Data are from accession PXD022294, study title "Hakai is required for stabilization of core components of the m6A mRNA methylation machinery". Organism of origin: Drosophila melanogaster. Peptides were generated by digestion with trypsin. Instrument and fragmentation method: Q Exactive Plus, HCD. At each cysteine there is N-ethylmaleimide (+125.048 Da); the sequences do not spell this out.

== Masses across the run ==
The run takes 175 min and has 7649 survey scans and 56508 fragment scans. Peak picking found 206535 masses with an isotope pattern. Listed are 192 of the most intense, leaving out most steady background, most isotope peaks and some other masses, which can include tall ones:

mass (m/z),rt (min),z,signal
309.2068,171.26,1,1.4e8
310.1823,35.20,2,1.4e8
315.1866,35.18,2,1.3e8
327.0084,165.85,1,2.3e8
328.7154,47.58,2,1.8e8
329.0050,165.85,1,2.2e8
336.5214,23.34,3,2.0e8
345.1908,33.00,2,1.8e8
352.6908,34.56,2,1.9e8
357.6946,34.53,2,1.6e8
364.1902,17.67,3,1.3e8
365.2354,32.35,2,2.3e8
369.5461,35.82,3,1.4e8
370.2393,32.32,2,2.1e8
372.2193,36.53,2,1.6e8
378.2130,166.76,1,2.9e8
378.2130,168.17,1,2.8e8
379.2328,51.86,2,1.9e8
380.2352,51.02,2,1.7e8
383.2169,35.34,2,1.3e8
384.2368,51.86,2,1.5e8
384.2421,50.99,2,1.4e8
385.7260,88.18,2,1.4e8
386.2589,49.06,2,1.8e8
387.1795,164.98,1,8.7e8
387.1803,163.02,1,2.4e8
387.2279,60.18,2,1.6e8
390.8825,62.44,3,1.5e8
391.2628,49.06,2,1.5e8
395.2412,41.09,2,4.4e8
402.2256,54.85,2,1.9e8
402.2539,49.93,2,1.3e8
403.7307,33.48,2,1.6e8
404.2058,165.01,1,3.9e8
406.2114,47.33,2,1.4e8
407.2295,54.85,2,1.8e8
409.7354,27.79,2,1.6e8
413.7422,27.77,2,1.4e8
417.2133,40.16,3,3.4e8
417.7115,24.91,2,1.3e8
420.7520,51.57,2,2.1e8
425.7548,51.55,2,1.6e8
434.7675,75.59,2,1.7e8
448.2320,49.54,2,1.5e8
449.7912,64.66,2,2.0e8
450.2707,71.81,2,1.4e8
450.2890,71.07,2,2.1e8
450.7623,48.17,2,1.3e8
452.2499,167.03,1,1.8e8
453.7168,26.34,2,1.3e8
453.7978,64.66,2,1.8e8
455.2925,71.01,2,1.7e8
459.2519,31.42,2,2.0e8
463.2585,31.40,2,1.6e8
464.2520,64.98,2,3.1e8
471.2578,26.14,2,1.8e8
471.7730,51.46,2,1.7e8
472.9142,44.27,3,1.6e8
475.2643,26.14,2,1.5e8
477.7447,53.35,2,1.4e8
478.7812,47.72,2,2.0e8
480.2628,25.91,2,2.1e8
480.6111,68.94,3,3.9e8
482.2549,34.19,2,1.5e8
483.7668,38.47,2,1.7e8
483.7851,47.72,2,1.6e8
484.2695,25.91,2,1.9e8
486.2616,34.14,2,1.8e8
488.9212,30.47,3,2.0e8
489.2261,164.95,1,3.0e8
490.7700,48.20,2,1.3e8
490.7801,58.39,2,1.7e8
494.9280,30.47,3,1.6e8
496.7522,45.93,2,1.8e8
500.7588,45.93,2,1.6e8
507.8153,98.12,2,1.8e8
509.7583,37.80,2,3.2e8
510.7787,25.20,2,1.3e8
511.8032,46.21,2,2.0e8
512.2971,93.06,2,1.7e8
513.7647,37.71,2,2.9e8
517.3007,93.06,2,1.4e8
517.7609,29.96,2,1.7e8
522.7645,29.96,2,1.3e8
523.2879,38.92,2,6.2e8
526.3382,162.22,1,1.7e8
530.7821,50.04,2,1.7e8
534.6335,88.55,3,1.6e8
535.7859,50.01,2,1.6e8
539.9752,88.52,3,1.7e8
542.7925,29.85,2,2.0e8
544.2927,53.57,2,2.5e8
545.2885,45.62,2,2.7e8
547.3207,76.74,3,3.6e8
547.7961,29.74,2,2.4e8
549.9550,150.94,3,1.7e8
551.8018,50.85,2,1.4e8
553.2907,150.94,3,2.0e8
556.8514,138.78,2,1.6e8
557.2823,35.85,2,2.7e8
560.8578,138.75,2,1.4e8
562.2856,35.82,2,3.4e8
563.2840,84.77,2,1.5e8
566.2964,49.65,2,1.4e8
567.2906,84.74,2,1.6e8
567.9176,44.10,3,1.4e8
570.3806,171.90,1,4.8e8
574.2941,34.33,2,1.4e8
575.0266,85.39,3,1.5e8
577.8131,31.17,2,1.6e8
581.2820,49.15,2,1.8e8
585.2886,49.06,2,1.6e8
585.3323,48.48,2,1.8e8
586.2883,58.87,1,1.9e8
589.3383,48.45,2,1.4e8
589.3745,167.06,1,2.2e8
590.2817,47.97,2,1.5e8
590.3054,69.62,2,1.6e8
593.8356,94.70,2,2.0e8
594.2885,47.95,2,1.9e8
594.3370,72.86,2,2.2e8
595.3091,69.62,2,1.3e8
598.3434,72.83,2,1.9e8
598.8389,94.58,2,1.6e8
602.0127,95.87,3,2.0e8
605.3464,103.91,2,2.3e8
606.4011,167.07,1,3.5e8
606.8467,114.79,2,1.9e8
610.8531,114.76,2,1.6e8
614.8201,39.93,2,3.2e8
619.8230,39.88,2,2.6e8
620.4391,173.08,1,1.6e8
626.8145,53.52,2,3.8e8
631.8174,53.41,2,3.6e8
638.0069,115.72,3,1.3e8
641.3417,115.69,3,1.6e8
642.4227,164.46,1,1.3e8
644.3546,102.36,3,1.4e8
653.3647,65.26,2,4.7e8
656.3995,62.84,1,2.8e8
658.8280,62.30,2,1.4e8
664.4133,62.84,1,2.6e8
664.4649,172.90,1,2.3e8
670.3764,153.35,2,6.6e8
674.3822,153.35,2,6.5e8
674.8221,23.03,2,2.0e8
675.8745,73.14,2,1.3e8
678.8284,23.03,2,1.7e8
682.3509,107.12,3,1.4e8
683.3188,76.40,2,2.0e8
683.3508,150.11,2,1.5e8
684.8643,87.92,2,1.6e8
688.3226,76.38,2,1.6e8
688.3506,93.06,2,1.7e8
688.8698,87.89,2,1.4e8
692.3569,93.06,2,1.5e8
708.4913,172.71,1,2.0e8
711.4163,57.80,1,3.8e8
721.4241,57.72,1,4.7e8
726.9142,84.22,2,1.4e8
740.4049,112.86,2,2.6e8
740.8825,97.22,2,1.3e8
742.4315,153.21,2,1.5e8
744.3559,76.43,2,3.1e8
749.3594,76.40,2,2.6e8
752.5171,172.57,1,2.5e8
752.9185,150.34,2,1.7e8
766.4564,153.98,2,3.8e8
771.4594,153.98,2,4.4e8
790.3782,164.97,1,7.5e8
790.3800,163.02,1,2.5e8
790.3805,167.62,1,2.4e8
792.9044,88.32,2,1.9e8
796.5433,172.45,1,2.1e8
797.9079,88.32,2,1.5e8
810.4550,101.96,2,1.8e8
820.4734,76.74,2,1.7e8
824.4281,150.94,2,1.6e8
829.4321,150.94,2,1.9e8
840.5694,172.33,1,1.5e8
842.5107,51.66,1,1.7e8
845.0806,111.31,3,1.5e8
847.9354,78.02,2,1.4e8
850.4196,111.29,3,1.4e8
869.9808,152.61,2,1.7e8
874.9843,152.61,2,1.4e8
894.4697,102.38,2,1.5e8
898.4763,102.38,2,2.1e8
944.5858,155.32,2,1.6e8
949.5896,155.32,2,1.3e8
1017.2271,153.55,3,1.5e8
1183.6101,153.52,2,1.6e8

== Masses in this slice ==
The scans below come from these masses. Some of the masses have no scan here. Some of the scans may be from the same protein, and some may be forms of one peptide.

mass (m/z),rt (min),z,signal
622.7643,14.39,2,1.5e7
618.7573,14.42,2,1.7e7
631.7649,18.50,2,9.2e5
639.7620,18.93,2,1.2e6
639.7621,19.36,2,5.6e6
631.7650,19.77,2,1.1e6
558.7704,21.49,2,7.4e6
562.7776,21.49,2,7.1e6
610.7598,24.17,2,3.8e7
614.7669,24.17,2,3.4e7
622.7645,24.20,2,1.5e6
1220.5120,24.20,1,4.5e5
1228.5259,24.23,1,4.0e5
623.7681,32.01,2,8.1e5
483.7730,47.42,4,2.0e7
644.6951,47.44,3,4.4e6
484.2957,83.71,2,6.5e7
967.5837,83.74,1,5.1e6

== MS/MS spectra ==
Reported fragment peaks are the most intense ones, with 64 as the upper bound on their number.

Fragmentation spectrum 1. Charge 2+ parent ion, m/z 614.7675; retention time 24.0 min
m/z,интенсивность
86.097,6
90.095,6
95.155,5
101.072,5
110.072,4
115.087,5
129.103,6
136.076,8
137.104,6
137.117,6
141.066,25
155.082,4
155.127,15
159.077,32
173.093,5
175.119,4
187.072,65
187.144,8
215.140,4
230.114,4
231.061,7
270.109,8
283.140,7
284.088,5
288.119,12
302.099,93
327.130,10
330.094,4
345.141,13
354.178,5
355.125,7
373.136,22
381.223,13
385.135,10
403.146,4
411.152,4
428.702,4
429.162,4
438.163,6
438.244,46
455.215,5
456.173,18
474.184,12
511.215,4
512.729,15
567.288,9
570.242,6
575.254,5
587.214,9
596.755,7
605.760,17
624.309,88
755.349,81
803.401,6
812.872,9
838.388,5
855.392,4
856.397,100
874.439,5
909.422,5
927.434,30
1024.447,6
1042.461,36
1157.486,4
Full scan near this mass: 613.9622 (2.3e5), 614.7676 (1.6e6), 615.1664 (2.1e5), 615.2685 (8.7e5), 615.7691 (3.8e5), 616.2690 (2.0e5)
Annotated peaks:
y1 +K(+8): 155.13
y3 +PE: 381.22
y4 +G: 438.24
y5 +E: 567.29
y6 +G: 624.31
y7 +M: 755.35
y8 +T: 856.40
y8^2: 428.70
y9 +A: 927.43
y10 +D: 1042.46
y11 +D: 1157.49
b2 +AD: 187.07
b3 +D: 302.10
b4 +A: 373.14
b5 +T: 474.18
y1-H2O: 137.12
y8-H2O: 838.39
y9-H2O: 909.42
y9-H2O^2: 455.22
y10-H2O: 1024.45
y10-H2O^2: 512.73
y11-H2O^2: 570.24
b3-H2O: 284.09
b4-H2O: 355.13
b5-H2O: 456.17
b6-H2O: 587.21
a2: 159.08
a4: 345.14
precursor-H2O^2: 605.76
int. GP: 155.08
int. AT: 173.09
int. DD: 231.06
int. DAT-H2O: 270.11
int. DAT: 288.12
int. DDAT: 403.15
Likeliest peptide: ADDATMGEGPEK(+8)
How sure: 0.99

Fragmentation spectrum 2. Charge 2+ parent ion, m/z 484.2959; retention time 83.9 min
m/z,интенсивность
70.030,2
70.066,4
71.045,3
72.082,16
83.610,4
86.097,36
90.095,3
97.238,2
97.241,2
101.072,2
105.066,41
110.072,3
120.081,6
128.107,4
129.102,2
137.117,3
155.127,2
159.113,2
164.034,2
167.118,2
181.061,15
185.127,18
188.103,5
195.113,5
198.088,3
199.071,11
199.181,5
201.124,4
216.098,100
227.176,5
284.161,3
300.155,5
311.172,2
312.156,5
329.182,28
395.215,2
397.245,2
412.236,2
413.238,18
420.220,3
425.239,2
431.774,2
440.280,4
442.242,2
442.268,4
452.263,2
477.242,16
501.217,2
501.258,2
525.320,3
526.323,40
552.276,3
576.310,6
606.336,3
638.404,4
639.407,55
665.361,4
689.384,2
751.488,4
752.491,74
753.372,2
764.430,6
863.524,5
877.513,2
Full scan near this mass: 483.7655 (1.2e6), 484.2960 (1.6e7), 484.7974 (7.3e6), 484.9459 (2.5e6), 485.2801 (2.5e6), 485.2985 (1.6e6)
Annotated peaks:
y1 +R(+10): 185.13
y2 +D: 300.16
y3 +L: 413.24
y4 +I: 526.32
y5 +L: 639.41
y6 +L: 752.49
b2 +SQ: 216.10
b3 +L: 329.18
b4 +L: 442.27
y1-H2O: 167.12
y7-NH3: 863.52
y7-H2O^2: 431.77
b2-H2O: 198.09
b2-NH3: 199.07
b3-H2O: 311.17
b3-NH3: 312.16
b4-NH3: 425.24
a2: 188.10
int. LL-CO: 199.18
int. LL: 227.18
imm. L/I: 86.10
imm. Q: 101.07
Likeliest peptide: SQLLILDR(+10)
How sure: 0.99

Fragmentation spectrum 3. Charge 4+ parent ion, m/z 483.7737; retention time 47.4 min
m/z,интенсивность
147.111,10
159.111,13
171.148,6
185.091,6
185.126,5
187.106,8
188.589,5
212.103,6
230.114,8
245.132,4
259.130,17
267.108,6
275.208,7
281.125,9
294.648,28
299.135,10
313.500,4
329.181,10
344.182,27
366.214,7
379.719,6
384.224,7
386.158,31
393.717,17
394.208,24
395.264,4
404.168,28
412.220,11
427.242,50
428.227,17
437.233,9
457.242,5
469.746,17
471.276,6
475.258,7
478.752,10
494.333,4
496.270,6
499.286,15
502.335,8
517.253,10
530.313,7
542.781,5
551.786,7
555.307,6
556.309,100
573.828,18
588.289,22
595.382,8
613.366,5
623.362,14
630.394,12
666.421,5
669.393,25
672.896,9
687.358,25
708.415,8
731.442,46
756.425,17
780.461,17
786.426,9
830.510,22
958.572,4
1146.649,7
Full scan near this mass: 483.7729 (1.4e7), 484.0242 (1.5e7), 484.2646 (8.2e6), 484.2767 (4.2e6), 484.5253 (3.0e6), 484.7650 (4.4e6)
Annotated peaks:
y1 +K: 147.11
y2 +K: 275.21
y4 +NL: 502.34
y5 +Q: 630.39
y6 +T: 731.44
y7 +V: 830.51
y8 +Q: 958.57
y9^2 +T: 530.31
y10 +S: 1146.65
y10^2: 573.83
y11^2 +V: 623.36
y12^2 +V: 672.90
y13^2 +A: 708.42
b2 +HE: 267.11
b3 +H: 404.17
b4 +I: 517.25
b4^2: 259.13
b5 +A: 588.29
b5^2: 294.65
b6 +V: 687.36
b6^2: 344.18
b7 +V: 786.43
b7^2: 393.72
b8^2 +S: 437.23
b10^2 +TQ: 551.79
y5-NH3: 613.37
y8-NH3^2: 471.28
b3-H2O: 386.16
b8-H2O^2: 428.23
b9-H2O^2: 478.75
b10-H2O^2: 542.78
int. VS-CO: 159.11
int. VS: 187.11
int. TQ-H2O: 212.10
int. TQ: 230.11
int. TQV: 329.18
int. QVTQ: 457.24
Likeliest peptide: HEHIAVVSTQVTQNLKK
How sure: 0.99

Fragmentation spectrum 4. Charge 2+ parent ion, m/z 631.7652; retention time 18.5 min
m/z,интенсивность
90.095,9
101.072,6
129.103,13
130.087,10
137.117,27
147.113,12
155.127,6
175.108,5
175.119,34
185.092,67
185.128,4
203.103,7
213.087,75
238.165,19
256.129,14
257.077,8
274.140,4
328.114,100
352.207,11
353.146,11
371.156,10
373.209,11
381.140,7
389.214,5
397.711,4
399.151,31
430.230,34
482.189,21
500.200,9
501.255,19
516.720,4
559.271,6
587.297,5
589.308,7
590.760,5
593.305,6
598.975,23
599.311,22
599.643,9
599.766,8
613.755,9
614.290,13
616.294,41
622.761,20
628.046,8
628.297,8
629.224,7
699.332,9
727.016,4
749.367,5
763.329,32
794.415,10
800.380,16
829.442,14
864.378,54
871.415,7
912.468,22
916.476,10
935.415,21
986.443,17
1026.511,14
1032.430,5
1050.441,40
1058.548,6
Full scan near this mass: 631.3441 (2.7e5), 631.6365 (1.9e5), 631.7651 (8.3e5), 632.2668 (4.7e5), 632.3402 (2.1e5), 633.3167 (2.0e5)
Annotated peaks:
y1 +K: 147.11
y3 +PE: 373.21
y4 +G: 430.23
y5 +E: 559.27
y6 +G: 616.29
y7 +M(ox): 763.33
y8 +T: 864.38
y9 +A: 935.42
y10 +D: 1050.44
b2 +(+26)-AD: 213.09
b3 +D: 328.11
b4 +A: 399.15
b5 +T: 500.20
y1-H2O: 129.10
y1-NH3: 130.09
y7-CH4SO: 699.33
y8-CH4SO: 800.38
y9-CH4SO: 871.42
y10-CH4SO: 986.44
y10-H2O: 1032.43
y10-H2O^2: 516.72
b4-H2O: 381.14
b5-H2O: 482.19
b6-H2O: 629.22
a2: 185.09
a4: 371.16
precursor-CH4SO^2: 599.77
precursor-H2O^2: 622.76
Likeliest peptide: (+26)-ADDATM(ox)GEGPEK
How sure: 0.85
Alternative assignments: something unlisted 0.15

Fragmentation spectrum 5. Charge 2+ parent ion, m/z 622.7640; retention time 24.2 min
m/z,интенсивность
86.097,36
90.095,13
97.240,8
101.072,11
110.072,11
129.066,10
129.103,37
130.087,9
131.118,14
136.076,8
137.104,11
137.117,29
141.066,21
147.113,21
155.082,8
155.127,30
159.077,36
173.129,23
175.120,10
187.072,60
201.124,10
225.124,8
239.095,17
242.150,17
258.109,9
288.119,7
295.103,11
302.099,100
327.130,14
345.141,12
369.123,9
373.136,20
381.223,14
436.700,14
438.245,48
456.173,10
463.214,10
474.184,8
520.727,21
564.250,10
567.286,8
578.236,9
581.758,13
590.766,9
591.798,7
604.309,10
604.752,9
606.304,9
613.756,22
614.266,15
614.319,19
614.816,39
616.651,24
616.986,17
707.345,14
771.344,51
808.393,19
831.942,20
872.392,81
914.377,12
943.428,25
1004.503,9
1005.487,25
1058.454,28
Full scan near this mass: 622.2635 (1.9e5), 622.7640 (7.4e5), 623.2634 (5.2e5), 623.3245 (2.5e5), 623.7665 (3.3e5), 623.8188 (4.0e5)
Compared with scan 1, this peptide measures about 15.99 Da heavier. Recurring here: that scan's b2, b3, b4, b5, y1, y3, y4 and y5. Shifted by that mass, divided by the ion's charge: scan 1's y7 to 771.34, y8 to 872.39, y8^2 to 436.70, y9 to 943.43, y10 to 1058.45.
Annotated peaks:
y1 +K(+8): 155.13
y3 +PE: 381.22
y4 +G: 438.25
y5 +E: 567.29
y7 +M(ox)G: 771.34
y8 +T: 872.39
y8^2: 436.70
y9 +A: 943.43
y10 +D: 1058.45
b2 +AD: 187.07
b3 +D: 302.10
b4 +A: 373.14
b5 +T: 474.18
y1-H2O: 137.12
y6-H2O: 606.30
y7-CH4SO: 707.35
y8-CH4SO: 808.39
y9-H2O^2: 463.21
y10-H2O^2: 520.73
y11-H2O^2: 578.24
b5-H2O: 456.17
a2: 159.08
a4: 345.14
precursor-CH4SO^2: 590.77
precursor-H2O^2: 613.76
int. GP: 155.08
int. DAT: 288.12
Likeliest peptide: ADDATM(ox)GEGPEK(+8)
How sure: 0.99

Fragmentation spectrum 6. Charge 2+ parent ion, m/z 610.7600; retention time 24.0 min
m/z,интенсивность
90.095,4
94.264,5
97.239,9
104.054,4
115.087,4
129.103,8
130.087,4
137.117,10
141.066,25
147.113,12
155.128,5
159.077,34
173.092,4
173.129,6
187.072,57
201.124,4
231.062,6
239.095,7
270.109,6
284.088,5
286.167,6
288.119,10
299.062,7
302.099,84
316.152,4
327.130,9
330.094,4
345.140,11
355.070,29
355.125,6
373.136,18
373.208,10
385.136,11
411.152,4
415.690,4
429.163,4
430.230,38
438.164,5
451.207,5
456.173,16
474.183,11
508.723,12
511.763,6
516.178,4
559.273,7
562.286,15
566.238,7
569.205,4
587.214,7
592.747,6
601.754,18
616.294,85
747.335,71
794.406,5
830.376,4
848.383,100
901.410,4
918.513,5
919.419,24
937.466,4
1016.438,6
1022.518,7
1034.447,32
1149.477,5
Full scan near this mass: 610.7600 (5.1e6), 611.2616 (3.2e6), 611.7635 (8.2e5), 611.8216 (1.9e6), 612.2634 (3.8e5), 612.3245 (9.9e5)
Compared with scan 1, this peptide measures about 8.02 Da lighter. The peaks in common include scan 1's b2, b3, b4 and b5. Shifted by that mass: scan 1's y1 to 147.11, y3 to 373.21, y4 to 430.23, y5 to 559.27, y6 to 616.29.
Annotated peaks:
y1 +K: 147.11
y3 +PE: 373.21
y4 +G: 430.23
y5 +E: 559.27
y6 +G: 616.29
y7 +M: 747.34
y8 +T: 848.38
y9 +A: 919.42
y10 +D: 1034.45
y11 +D: 1149.48
b2 +AD: 187.07
b3 +D: 302.10
b4 +A: 373.14
b5 +T: 474.18
y1-H2O: 129.10
y1-NH3: 130.09
y8-H2O: 830.38
y8-H2O^2: 415.69
y9-H2O: 901.41
y9-H2O^2: 451.21
y10-H2O: 1016.44
y10-H2O^2: 508.72
y11-H2O^2: 566.24
b3-H2O: 284.09
b4-H2O: 355.13
b5-H2O: 456.17
b6-H2O: 587.21
a2: 159.08
a4: 345.14
precursor-H2O^2: 601.75
int. AT: 173.09
int. DD: 231.06
int. DAT-H2O: 270.11
int. DAT: 288.12
imm. M: 104.05
Likeliest peptide: ADDATMGEGPEK
How sure: 0.99

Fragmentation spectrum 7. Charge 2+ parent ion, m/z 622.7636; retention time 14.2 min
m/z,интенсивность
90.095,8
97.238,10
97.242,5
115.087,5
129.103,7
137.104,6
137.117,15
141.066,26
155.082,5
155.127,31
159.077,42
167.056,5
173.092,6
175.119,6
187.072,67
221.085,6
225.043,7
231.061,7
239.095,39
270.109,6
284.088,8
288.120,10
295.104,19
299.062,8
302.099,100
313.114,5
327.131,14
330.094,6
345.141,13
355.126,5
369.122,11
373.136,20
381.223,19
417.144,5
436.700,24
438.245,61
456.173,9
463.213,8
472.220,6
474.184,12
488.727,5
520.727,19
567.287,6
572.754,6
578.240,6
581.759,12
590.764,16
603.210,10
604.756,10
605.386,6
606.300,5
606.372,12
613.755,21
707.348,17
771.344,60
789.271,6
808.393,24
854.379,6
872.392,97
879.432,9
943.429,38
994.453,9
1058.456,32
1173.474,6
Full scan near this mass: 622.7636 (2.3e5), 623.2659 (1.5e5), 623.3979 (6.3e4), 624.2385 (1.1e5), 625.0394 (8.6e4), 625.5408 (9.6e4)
The same precursor as scan 5, but 10 min earlier. The peaks in common include that scan's y3, y4, y5, y7, y8, y8^2, y9 and y10.
Annotated peaks:
y1 +K(+8): 155.13
y3 +PE: 381.22
y4 +G: 438.25
y5 +E: 567.29
y7 +M(ox)G: 771.34
y8 +T: 872.39
y8^2: 436.70
y9 +A: 943.43
y9^2: 472.22
y10 +D: 1058.46
y11 +D: 1173.47
b2 +AD: 187.07
b3 +D: 302.10
b4 +A: 373.14
b5 +T: 474.18
y1-H2O: 137.12
y6-H2O: 606.30
y7-CH4SO: 707.35
y8-CH4SO: 808.39
y8-H2O: 854.38
y9-CH4SO: 879.43
y9-H2O^2: 463.21
y10-CH4SO: 994.45
y10-H2O^2: 520.73
y11-H2O^2: 578.24
b3-H2O: 284.09
b4-H2O: 355.13
b5-H2O: 456.17
b6-H2O: 603.21
b8-H2O: 789.27
a2: 159.08
a4: 345.14
precursor-CH4SO^2: 590.76
precursor-H2O^2: 613.76
int. GP: 155.08
int. AT: 173.09
int. DD: 231.06
int. DAT-H2O: 270.11
int. DAT: 288.12
Likeliest peptide: ADDATM(ox)GEGPEK(+8)
How sure: 0.99

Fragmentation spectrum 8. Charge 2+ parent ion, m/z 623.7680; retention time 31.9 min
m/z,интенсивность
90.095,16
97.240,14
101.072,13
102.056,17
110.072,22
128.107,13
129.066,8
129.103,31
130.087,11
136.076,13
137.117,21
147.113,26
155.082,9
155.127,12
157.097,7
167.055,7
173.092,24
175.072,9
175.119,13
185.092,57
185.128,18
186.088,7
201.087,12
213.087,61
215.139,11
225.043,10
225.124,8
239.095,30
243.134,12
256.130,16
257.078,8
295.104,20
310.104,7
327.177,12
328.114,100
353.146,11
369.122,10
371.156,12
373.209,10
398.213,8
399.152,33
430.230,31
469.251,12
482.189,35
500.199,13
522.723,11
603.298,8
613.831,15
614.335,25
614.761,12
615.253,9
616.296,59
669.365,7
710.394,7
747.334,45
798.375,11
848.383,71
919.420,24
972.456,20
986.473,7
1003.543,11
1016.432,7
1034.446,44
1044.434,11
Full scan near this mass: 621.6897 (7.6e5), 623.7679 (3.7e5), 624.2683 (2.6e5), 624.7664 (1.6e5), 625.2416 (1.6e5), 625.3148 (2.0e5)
Relative to scan 4, the neutral mass is about 15.99 Da lighter. Recurring here: that scan's b2, b3, b4, b5, y1, y3, y4 and y6. Moved by the same mass: that scan's y7 to 747.33, y8 to 848.38, y9 to 919.42, y10 to 1034.45.
Annotated peaks:
y1 +K: 147.11
y3 +PE: 373.21
y4 +G: 430.23
y6 +GE: 616.30
y7 +M: 747.33
y8 +T: 848.38
y9 +A: 919.42
y10 +D: 1034.45
b2 +(+26)-AD: 213.09
b3 +D: 328.11
b4 +A: 399.15
b5 +T: 500.20
y1-H2O: 129.10
y1-NH3: 130.09
y10-H2O: 1016.43
b3-H2O: 310.10
b5-H2O: 482.19
a2: 185.09
a4: 371.16
precursor-H2O^2: 614.76
precursor-NH3^2: 615.25
int. GP: 155.08
int. AT: 173.09
imm. E: 102.06
Likeliest peptide: (+26)-ADDATMGEGPEK
How sure: 0.80
Alternative assignments: something unlisted 0.20

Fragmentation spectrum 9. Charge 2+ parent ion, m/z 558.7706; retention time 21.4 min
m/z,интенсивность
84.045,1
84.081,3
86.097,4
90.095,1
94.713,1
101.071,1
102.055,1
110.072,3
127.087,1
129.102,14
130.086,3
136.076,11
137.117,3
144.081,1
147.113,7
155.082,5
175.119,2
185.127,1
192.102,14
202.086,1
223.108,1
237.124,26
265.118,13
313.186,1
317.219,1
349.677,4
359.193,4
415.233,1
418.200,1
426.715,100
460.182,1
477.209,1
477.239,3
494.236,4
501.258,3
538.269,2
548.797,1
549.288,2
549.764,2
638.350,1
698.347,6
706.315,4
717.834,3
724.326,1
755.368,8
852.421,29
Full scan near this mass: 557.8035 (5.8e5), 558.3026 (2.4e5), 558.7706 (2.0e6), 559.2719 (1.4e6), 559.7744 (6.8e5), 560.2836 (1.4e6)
Annotated peaks:
y1 +K: 147.11
y3 +PD: 359.19
y6 +PNQ: 698.35
y6^2: 349.68
y7 +G: 755.37
y8 +P: 852.42
y8^2: 426.72
y9^2 +T: 477.24
b2 +YT: 265.12
y1-H2O: 129.10
y1-NH3: 130.09
y8-NH3^2: 418.20
a2: 237.12
precursor-H2O^2: 549.76
int. PG-CO: 127.09
int. PG: 155.08
int. PGPNQ: 494.24
imm. Q-NH3: 84.05
imm. K-NH3: 84.08
imm. Q: 101.07
imm. Y: 136.08
Likeliest peptide: YTPGPNQPDK
How sure: 0.99

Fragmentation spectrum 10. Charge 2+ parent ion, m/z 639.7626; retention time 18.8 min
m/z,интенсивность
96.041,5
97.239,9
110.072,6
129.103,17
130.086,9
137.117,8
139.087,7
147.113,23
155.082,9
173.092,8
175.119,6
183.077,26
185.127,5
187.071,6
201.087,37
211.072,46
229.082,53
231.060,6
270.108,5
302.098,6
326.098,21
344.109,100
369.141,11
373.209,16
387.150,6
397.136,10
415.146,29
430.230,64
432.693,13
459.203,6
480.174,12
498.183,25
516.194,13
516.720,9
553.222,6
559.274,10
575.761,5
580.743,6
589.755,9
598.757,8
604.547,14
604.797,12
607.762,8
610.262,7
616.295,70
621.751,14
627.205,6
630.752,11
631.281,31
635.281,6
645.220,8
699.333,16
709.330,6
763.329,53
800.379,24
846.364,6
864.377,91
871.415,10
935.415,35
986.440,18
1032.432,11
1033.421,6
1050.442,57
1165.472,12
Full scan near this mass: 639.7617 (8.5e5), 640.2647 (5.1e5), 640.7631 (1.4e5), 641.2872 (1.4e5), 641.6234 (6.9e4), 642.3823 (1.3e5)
Compared with scan 4, this peptide measures about 15.99 Da heavier. Shared peaks include scan 4's y3, y4, y5, y6, y7, y8, y9 and y10. Shifted by that mass: that scan's b2 to 229.08, b3 to 344.11, b4 to 415.15, b5 to 516.19.
Annotated peaks:
y1 +K: 147.11
y3 +PE: 373.21
y4 +G: 430.23
y5 +E: 559.27
y6 +G: 616.30
y7 +M(ox): 763.33
y8 +T: 864.38
y8^2: 432.69
y9 +A: 935.42
y10 +D: 1050.44
y11 +D: 1165.47
b2 +(ac)-AD: 229.08
b3 +D: 344.11
b4 +A: 415.15
b5 +T: 516.19
y1-H2O: 129.10
y1-NH3: 130.09
y7-CH4SO: 699.33
y8-CH4SO: 800.38
y8-H2O: 846.36
y9-CH4SO: 871.42
y9-H2O^2: 459.20
y10-CH4SO: 986.44
y10-H2O: 1032.43
y10-NH3: 1033.42
y10-H2O^2: 516.72
b2-H2O: 211.07
b3-H2O: 326.10
b4-H2O: 397.14
b5-H2O: 498.18
b6-H2O: 645.22
a2: 201.09
a4: 387.15
precursor-CH4SO^2: 607.76
precursor-H2O^2: 630.75
int. GP: 155.08
int. AT: 173.09
int. DA: 187.07
int. DD: 231.06
int. DDA: 302.10
Likeliest peptide: (ac)-ADDATM(ox)GEGPEK
How sure: 0.75
Alternative assignments: something unlisted 0.25

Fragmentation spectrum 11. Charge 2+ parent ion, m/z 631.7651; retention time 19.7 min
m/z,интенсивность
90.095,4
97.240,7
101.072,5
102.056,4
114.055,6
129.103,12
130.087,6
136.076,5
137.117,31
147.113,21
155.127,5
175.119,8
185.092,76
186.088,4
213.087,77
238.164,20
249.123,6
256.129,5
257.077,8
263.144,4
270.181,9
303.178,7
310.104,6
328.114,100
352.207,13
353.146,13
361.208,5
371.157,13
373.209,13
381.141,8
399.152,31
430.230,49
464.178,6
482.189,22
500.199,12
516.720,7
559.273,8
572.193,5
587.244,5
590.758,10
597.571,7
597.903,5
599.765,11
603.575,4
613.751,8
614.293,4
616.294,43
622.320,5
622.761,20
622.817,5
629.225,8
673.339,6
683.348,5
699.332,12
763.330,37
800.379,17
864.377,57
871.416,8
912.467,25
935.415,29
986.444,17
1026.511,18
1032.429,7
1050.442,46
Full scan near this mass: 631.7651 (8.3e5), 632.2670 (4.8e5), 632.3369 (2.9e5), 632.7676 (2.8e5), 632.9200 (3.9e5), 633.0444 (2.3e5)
Same precursor as scan 4. The peaks in common include that scan's y3, y4, y5, y6, y7, y8, y9 and y10.
Annotated peaks:
y1 +K: 147.11
y3 +PE: 373.21
y4 +G: 430.23
y5 +E: 559.27
y6 +G: 616.29
y7 +M(ox): 763.33
y8 +T: 864.38
y9 +A: 935.42
y10 +D: 1050.44
b2 +(+26)-AD: 213.09
b3 +D: 328.11
b4 +A: 399.15
b5 +T: 500.20
y1-H2O: 129.10
y1-NH3: 130.09
y7-CH4SO: 699.33
y8-CH4SO: 800.38
y9-CH4SO: 871.42
y10-CH4SO: 986.44
y10-H2O: 1032.43
y10-H2O^2: 516.72
b3-H2O: 310.10
b4-H2O: 381.14
b5-H2O: 482.19
b6-H2O: 629.23
a2: 185.09
a4: 371.16
precursor-CH4SO^2: 599.77
precursor-H2O^2: 622.76
imm. E: 102.06
Likeliest peptide: (+26)-ADDATM(ox)GEGPEK
How sure: 0.75
Alternative assignments: something unlisted 0.25

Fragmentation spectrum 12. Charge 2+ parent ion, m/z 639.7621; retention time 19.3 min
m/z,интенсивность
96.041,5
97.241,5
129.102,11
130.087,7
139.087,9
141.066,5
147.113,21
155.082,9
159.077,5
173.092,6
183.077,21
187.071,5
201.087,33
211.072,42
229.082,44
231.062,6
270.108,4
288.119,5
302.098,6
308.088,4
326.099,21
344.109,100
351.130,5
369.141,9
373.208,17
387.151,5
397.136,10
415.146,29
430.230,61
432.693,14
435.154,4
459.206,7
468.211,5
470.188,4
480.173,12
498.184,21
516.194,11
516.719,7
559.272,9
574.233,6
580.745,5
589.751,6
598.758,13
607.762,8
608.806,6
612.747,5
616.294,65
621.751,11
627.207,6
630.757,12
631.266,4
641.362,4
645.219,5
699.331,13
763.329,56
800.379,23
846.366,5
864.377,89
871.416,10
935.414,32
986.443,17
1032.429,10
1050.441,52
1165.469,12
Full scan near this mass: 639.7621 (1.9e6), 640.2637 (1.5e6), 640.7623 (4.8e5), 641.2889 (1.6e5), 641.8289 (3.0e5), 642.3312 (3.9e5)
Against scan 4, this peptide measures about 15.99 Da heavier. Shared peaks include scan 4's y3, y4, y5, y6, y7, y8, y9 and y10. Moved by the same mass: scan 4's b2 to 229.08, b3 to 344.11, b4 to 415.15, b5 to 516.19.
Annotated peaks:
y1 +K: 147.11
y3 +PE: 373.21
y4 +G: 430.23
y5 +E: 559.27
y6 +G: 616.29
y7 +M(ox): 763.33
y8 +T: 864.38
y8^2: 432.69
y9 +A: 935.41
y9^2: 468.21
y10 +D: 1050.44
y11 +D: 1165.47
b2 +(ac)-AD: 229.08
b3 +D: 344.11
b4 +A: 415.15
b5 +T: 516.19
y1-H2O: 129.10
y1-NH3: 130.09
y7-CH4SO: 699.33
y8-CH4SO: 800.38
y8-H2O: 846.37
y9-CH4SO: 871.42
y9-H2O^2: 459.21
y10-CH4SO: 986.44
y10-H2O: 1032.43
y10-H2O^2: 516.72
y11-H2O^2: 574.23
b2-H2O: 211.07
b3-H2O: 326.10
b4-H2O: 397.14
b5-H2O: 498.18
b6-H2O: 645.22
a2: 201.09
a4: 387.15
precursor-CH4SO^2: 607.76
precursor-H2O^2: 630.76
int. GP: 155.08
int. DA-CO: 159.08
int. AT: 173.09
int. DA: 187.07
int. DD: 231.06
int. DAT-H2O: 270.11
int. DAT: 288.12
int. DDA: 302.10
int. DATM(ox): 435.15
Likeliest peptide: (ac)-ADDATM(ox)GEGPEK
How sure: 0.60
Alternative assignments: something unlisted 0.40

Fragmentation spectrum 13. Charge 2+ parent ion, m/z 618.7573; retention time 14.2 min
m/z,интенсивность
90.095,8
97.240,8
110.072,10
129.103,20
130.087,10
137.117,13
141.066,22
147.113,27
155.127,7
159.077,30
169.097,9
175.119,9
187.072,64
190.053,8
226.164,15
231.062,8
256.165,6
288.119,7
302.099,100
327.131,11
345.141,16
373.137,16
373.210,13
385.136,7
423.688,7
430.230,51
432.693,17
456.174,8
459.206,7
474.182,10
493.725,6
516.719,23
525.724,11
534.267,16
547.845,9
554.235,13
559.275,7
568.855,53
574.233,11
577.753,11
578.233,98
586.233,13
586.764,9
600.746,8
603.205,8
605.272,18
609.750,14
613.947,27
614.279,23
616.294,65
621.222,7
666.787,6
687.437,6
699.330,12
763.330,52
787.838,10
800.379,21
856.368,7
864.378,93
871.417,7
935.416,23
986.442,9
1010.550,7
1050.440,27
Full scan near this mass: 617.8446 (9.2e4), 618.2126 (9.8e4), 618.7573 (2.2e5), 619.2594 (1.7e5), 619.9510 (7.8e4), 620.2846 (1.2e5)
Relative to scan 7, this peptide measures about 8.01 Da lighter. Shared peaks include scan 7's b2, b3, b4 and b5. Moved by the same mass: that scan's y1 to 147.11, y3 to 373.21, y4 to 430.23, y5 to 559.28, y7 to 763.33.
Annotated peaks:
y1 +K: 147.11
y3 +PE: 373.21
y4 +G: 430.23
y5 +E: 559.28
y6 +G: 616.29
y7 +M(ox): 763.33
y8 +T: 864.38
y8^2: 432.69
y9 +A: 935.42
y10 +D: 1050.44
y10^2: 525.72
b2 +AD: 187.07
b3 +D: 302.10
b4 +A: 373.14
b5 +T: 474.18
b6 +M(ox): 621.22
y1-H2O: 129.10
y1-NH3: 130.09
y7-CH4SO: 699.33
y8-CH4SO: 800.38
y8-H2O^2: 423.69
y9-CH4SO: 871.42
y9-H2O^2: 459.21
y10-CH4SO: 986.44
y10-CH4SO^2: 493.73
y10-H2O^2: 516.72
y11-H2O^2: 574.23
b5-H2O: 456.17
b6-H2O: 603.21
a2: 159.08
a4: 345.14
precursor-H2O^2: 609.75
int. DD: 231.06
int. DAT: 288.12
Likeliest peptide: ADDATM(ox)GEGPEK
How sure: 0.99

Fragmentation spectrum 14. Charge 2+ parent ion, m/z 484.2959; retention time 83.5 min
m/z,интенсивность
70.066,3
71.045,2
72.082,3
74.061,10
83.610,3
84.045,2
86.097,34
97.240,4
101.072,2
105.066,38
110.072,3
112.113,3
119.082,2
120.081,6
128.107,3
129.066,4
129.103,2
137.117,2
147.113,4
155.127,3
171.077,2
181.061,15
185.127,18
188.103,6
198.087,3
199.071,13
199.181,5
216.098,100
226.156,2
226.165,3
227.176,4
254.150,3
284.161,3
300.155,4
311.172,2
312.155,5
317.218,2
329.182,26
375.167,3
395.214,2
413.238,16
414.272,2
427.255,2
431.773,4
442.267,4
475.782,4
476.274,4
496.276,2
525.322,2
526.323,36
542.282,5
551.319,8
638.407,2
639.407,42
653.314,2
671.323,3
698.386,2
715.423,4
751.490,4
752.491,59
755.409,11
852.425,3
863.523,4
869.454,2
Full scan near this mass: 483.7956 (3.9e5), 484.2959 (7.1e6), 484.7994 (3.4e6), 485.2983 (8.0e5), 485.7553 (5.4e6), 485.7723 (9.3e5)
The same precursor as scan 2 and at about the same time. The peaks in common include that scan's b3, b4, y1, y2, y3, y4, y5 and y6.
Annotated peaks:
y1 +R(+10): 185.13
y2 +D: 300.16
y3 +L: 413.24
y4 +I: 526.32
y5 +L: 639.41
y6 +L: 752.49
b2 +SQ: 216.10
b3 +L: 329.18
b4 +L: 442.27
y7-NH3: 863.52
y7-H2O^2: 431.77
b2-H2O: 198.09
b2-NH3: 199.07
b3-H2O: 311.17
b3-NH3: 312.16
a2: 188.10
a4: 414.27
precursor-NH3^2: 475.78
int. LL-CO: 199.18
int. LL: 227.18
imm. Q-NH3: 84.05
imm. L/I: 86.10
imm. Q: 101.07
Likeliest peptide: SQLLILDR(+10)
How sure: 0.99

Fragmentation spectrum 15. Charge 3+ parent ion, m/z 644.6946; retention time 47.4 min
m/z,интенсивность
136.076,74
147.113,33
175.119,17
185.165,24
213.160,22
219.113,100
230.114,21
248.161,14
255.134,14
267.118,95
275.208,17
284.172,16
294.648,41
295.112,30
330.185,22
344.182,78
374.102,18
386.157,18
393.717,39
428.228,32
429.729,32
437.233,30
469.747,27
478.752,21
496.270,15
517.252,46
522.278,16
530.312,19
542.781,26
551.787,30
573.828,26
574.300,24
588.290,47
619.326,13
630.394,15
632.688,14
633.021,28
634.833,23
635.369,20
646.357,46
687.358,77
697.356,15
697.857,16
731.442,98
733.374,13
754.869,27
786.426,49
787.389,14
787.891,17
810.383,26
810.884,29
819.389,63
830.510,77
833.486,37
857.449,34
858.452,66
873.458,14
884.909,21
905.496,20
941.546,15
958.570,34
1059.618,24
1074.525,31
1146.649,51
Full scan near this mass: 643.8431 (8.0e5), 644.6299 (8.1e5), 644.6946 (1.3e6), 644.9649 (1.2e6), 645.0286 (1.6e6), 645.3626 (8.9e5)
The same neutral mass as scan 3, at another charge and at about the same time. Recurring here: that scan's y2, y5, y6, y7, y8, y9^2, y10 and y10^2.
Annotated peaks:
y1 +K: 147.11
y2 +K: 275.21
y5 +QNL: 630.39
y6 +T: 731.44
y7 +V: 830.51
y8 +Q: 958.57
y9 +T: 1059.62
y9^2: 530.31
y10 +S: 1146.65
y10^2: 573.83
y15^2: 833.49
b4: 517.25
b5 +A: 588.29
b5^2: 294.65
b6 +V: 687.36
b6^2: 344.18
b7 +V: 786.43
b7^2: 393.72
b8 +S: 873.46
b8^2: 437.23
b10^2 +TQ: 551.79
y8-NH3: 941.55
b3-H2O: 386.16
b8-H2O^2: 428.23
b9-H2O^2: 478.75
b10-H2O^2: 542.78
int. TQ: 230.11
Likeliest peptide: HEHIAVVSTQVTQNLKK
How sure: 0.99

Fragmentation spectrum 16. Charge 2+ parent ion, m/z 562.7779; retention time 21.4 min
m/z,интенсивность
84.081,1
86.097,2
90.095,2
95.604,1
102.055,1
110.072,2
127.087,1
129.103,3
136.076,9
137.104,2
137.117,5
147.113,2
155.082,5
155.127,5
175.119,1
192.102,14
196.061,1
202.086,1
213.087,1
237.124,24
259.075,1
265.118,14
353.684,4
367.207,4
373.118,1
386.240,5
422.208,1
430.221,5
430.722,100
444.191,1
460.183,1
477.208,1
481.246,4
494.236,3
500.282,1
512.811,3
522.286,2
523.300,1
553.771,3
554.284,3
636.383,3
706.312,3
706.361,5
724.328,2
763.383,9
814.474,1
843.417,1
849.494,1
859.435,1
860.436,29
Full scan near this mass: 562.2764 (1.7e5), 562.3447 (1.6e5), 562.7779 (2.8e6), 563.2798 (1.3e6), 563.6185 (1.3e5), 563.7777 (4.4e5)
Relative to scan 9, the neutral mass is about 8.01 Da heavier. Recurring here: scan 9's b2. Moved by the same mass, divided by the ion's charge: that scan's y1 to 155.13, y3 to 367.21, y6 to 706.36, y6^2 to 353.68, y7 to 763.38.
Annotated peaks:
y1 +K(+8): 155.13
y3 +PD: 367.21
y6 +PNQ: 706.36
y6^2: 353.68
y7 +G: 763.38
y8 +P: 860.44
y8^2: 430.72
y9^2 +T: 481.25
b2 +YT: 265.12
y1-H2O: 137.12
y8-NH3: 843.42
y8-NH3^2: 422.21
a2: 237.12
precursor-H2O^2: 553.77
int. PG-CO: 127.09
int. PG: 155.08
int. PD: 213.09
int. PGPNQ: 494.24
imm. Y: 136.08
Likeliest peptide: YTPGPNQPDK(+8)
How sure: 0.99

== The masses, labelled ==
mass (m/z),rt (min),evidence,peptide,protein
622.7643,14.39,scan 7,ADDATM(ox)GEGPEK(+8),Rop
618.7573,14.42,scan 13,ADDATM(ox)GEGPEK,Rop
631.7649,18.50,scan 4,(+26)-ADDATM(ox)GEGPEK,Rop
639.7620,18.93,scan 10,(ac)-ADDATM(ox)GEGPEK (uncertain),"Rop, if the peptide is right"
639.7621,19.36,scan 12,(ac)-ADDATM(ox)GEGPEK (uncertain),"Rop, if the peptide is right"
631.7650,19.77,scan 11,(+26)-ADDATM(ox)GEGPEK (uncertain),"Rop, if the peptide is right"
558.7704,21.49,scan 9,YTPGPNQPDK,Rop
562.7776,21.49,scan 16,YTPGPNQPDK(+8),Rop
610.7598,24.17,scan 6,ADDATMGEGPEK,Rop
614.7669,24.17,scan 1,ADDATMGEGPEK(+8),Rop
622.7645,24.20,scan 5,ADDATM(ox)GEGPEK(+8),Rop
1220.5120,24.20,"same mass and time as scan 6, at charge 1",ADDATMGEGPEK,Rop
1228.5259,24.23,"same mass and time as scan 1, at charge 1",ADDATMGEGPEK(+8),Rop
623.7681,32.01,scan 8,(+26)-ADDATMGEGPEK (uncertain),"Rop, if the peptide is right"
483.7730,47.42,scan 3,HEHIAVVSTQVTQNLKK,Rop
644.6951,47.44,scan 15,HEHIAVVSTQVTQNLKK,Rop
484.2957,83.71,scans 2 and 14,SQLLILDR(+10),Rop
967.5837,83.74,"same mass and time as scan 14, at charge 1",SQLLILDR(+10),Rop

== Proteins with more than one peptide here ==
- Scans 1, 2, 3, 4, 5, 6, 7, 9, 13, 14, 15 and 16: 4 peptides of Protein ROP (Rop, Q07327). These scans cover residues 225-236, 239-246, 277-286 and 302-318 of its 597 residues. Scans 8, 10, 11 and 12 may belong here too.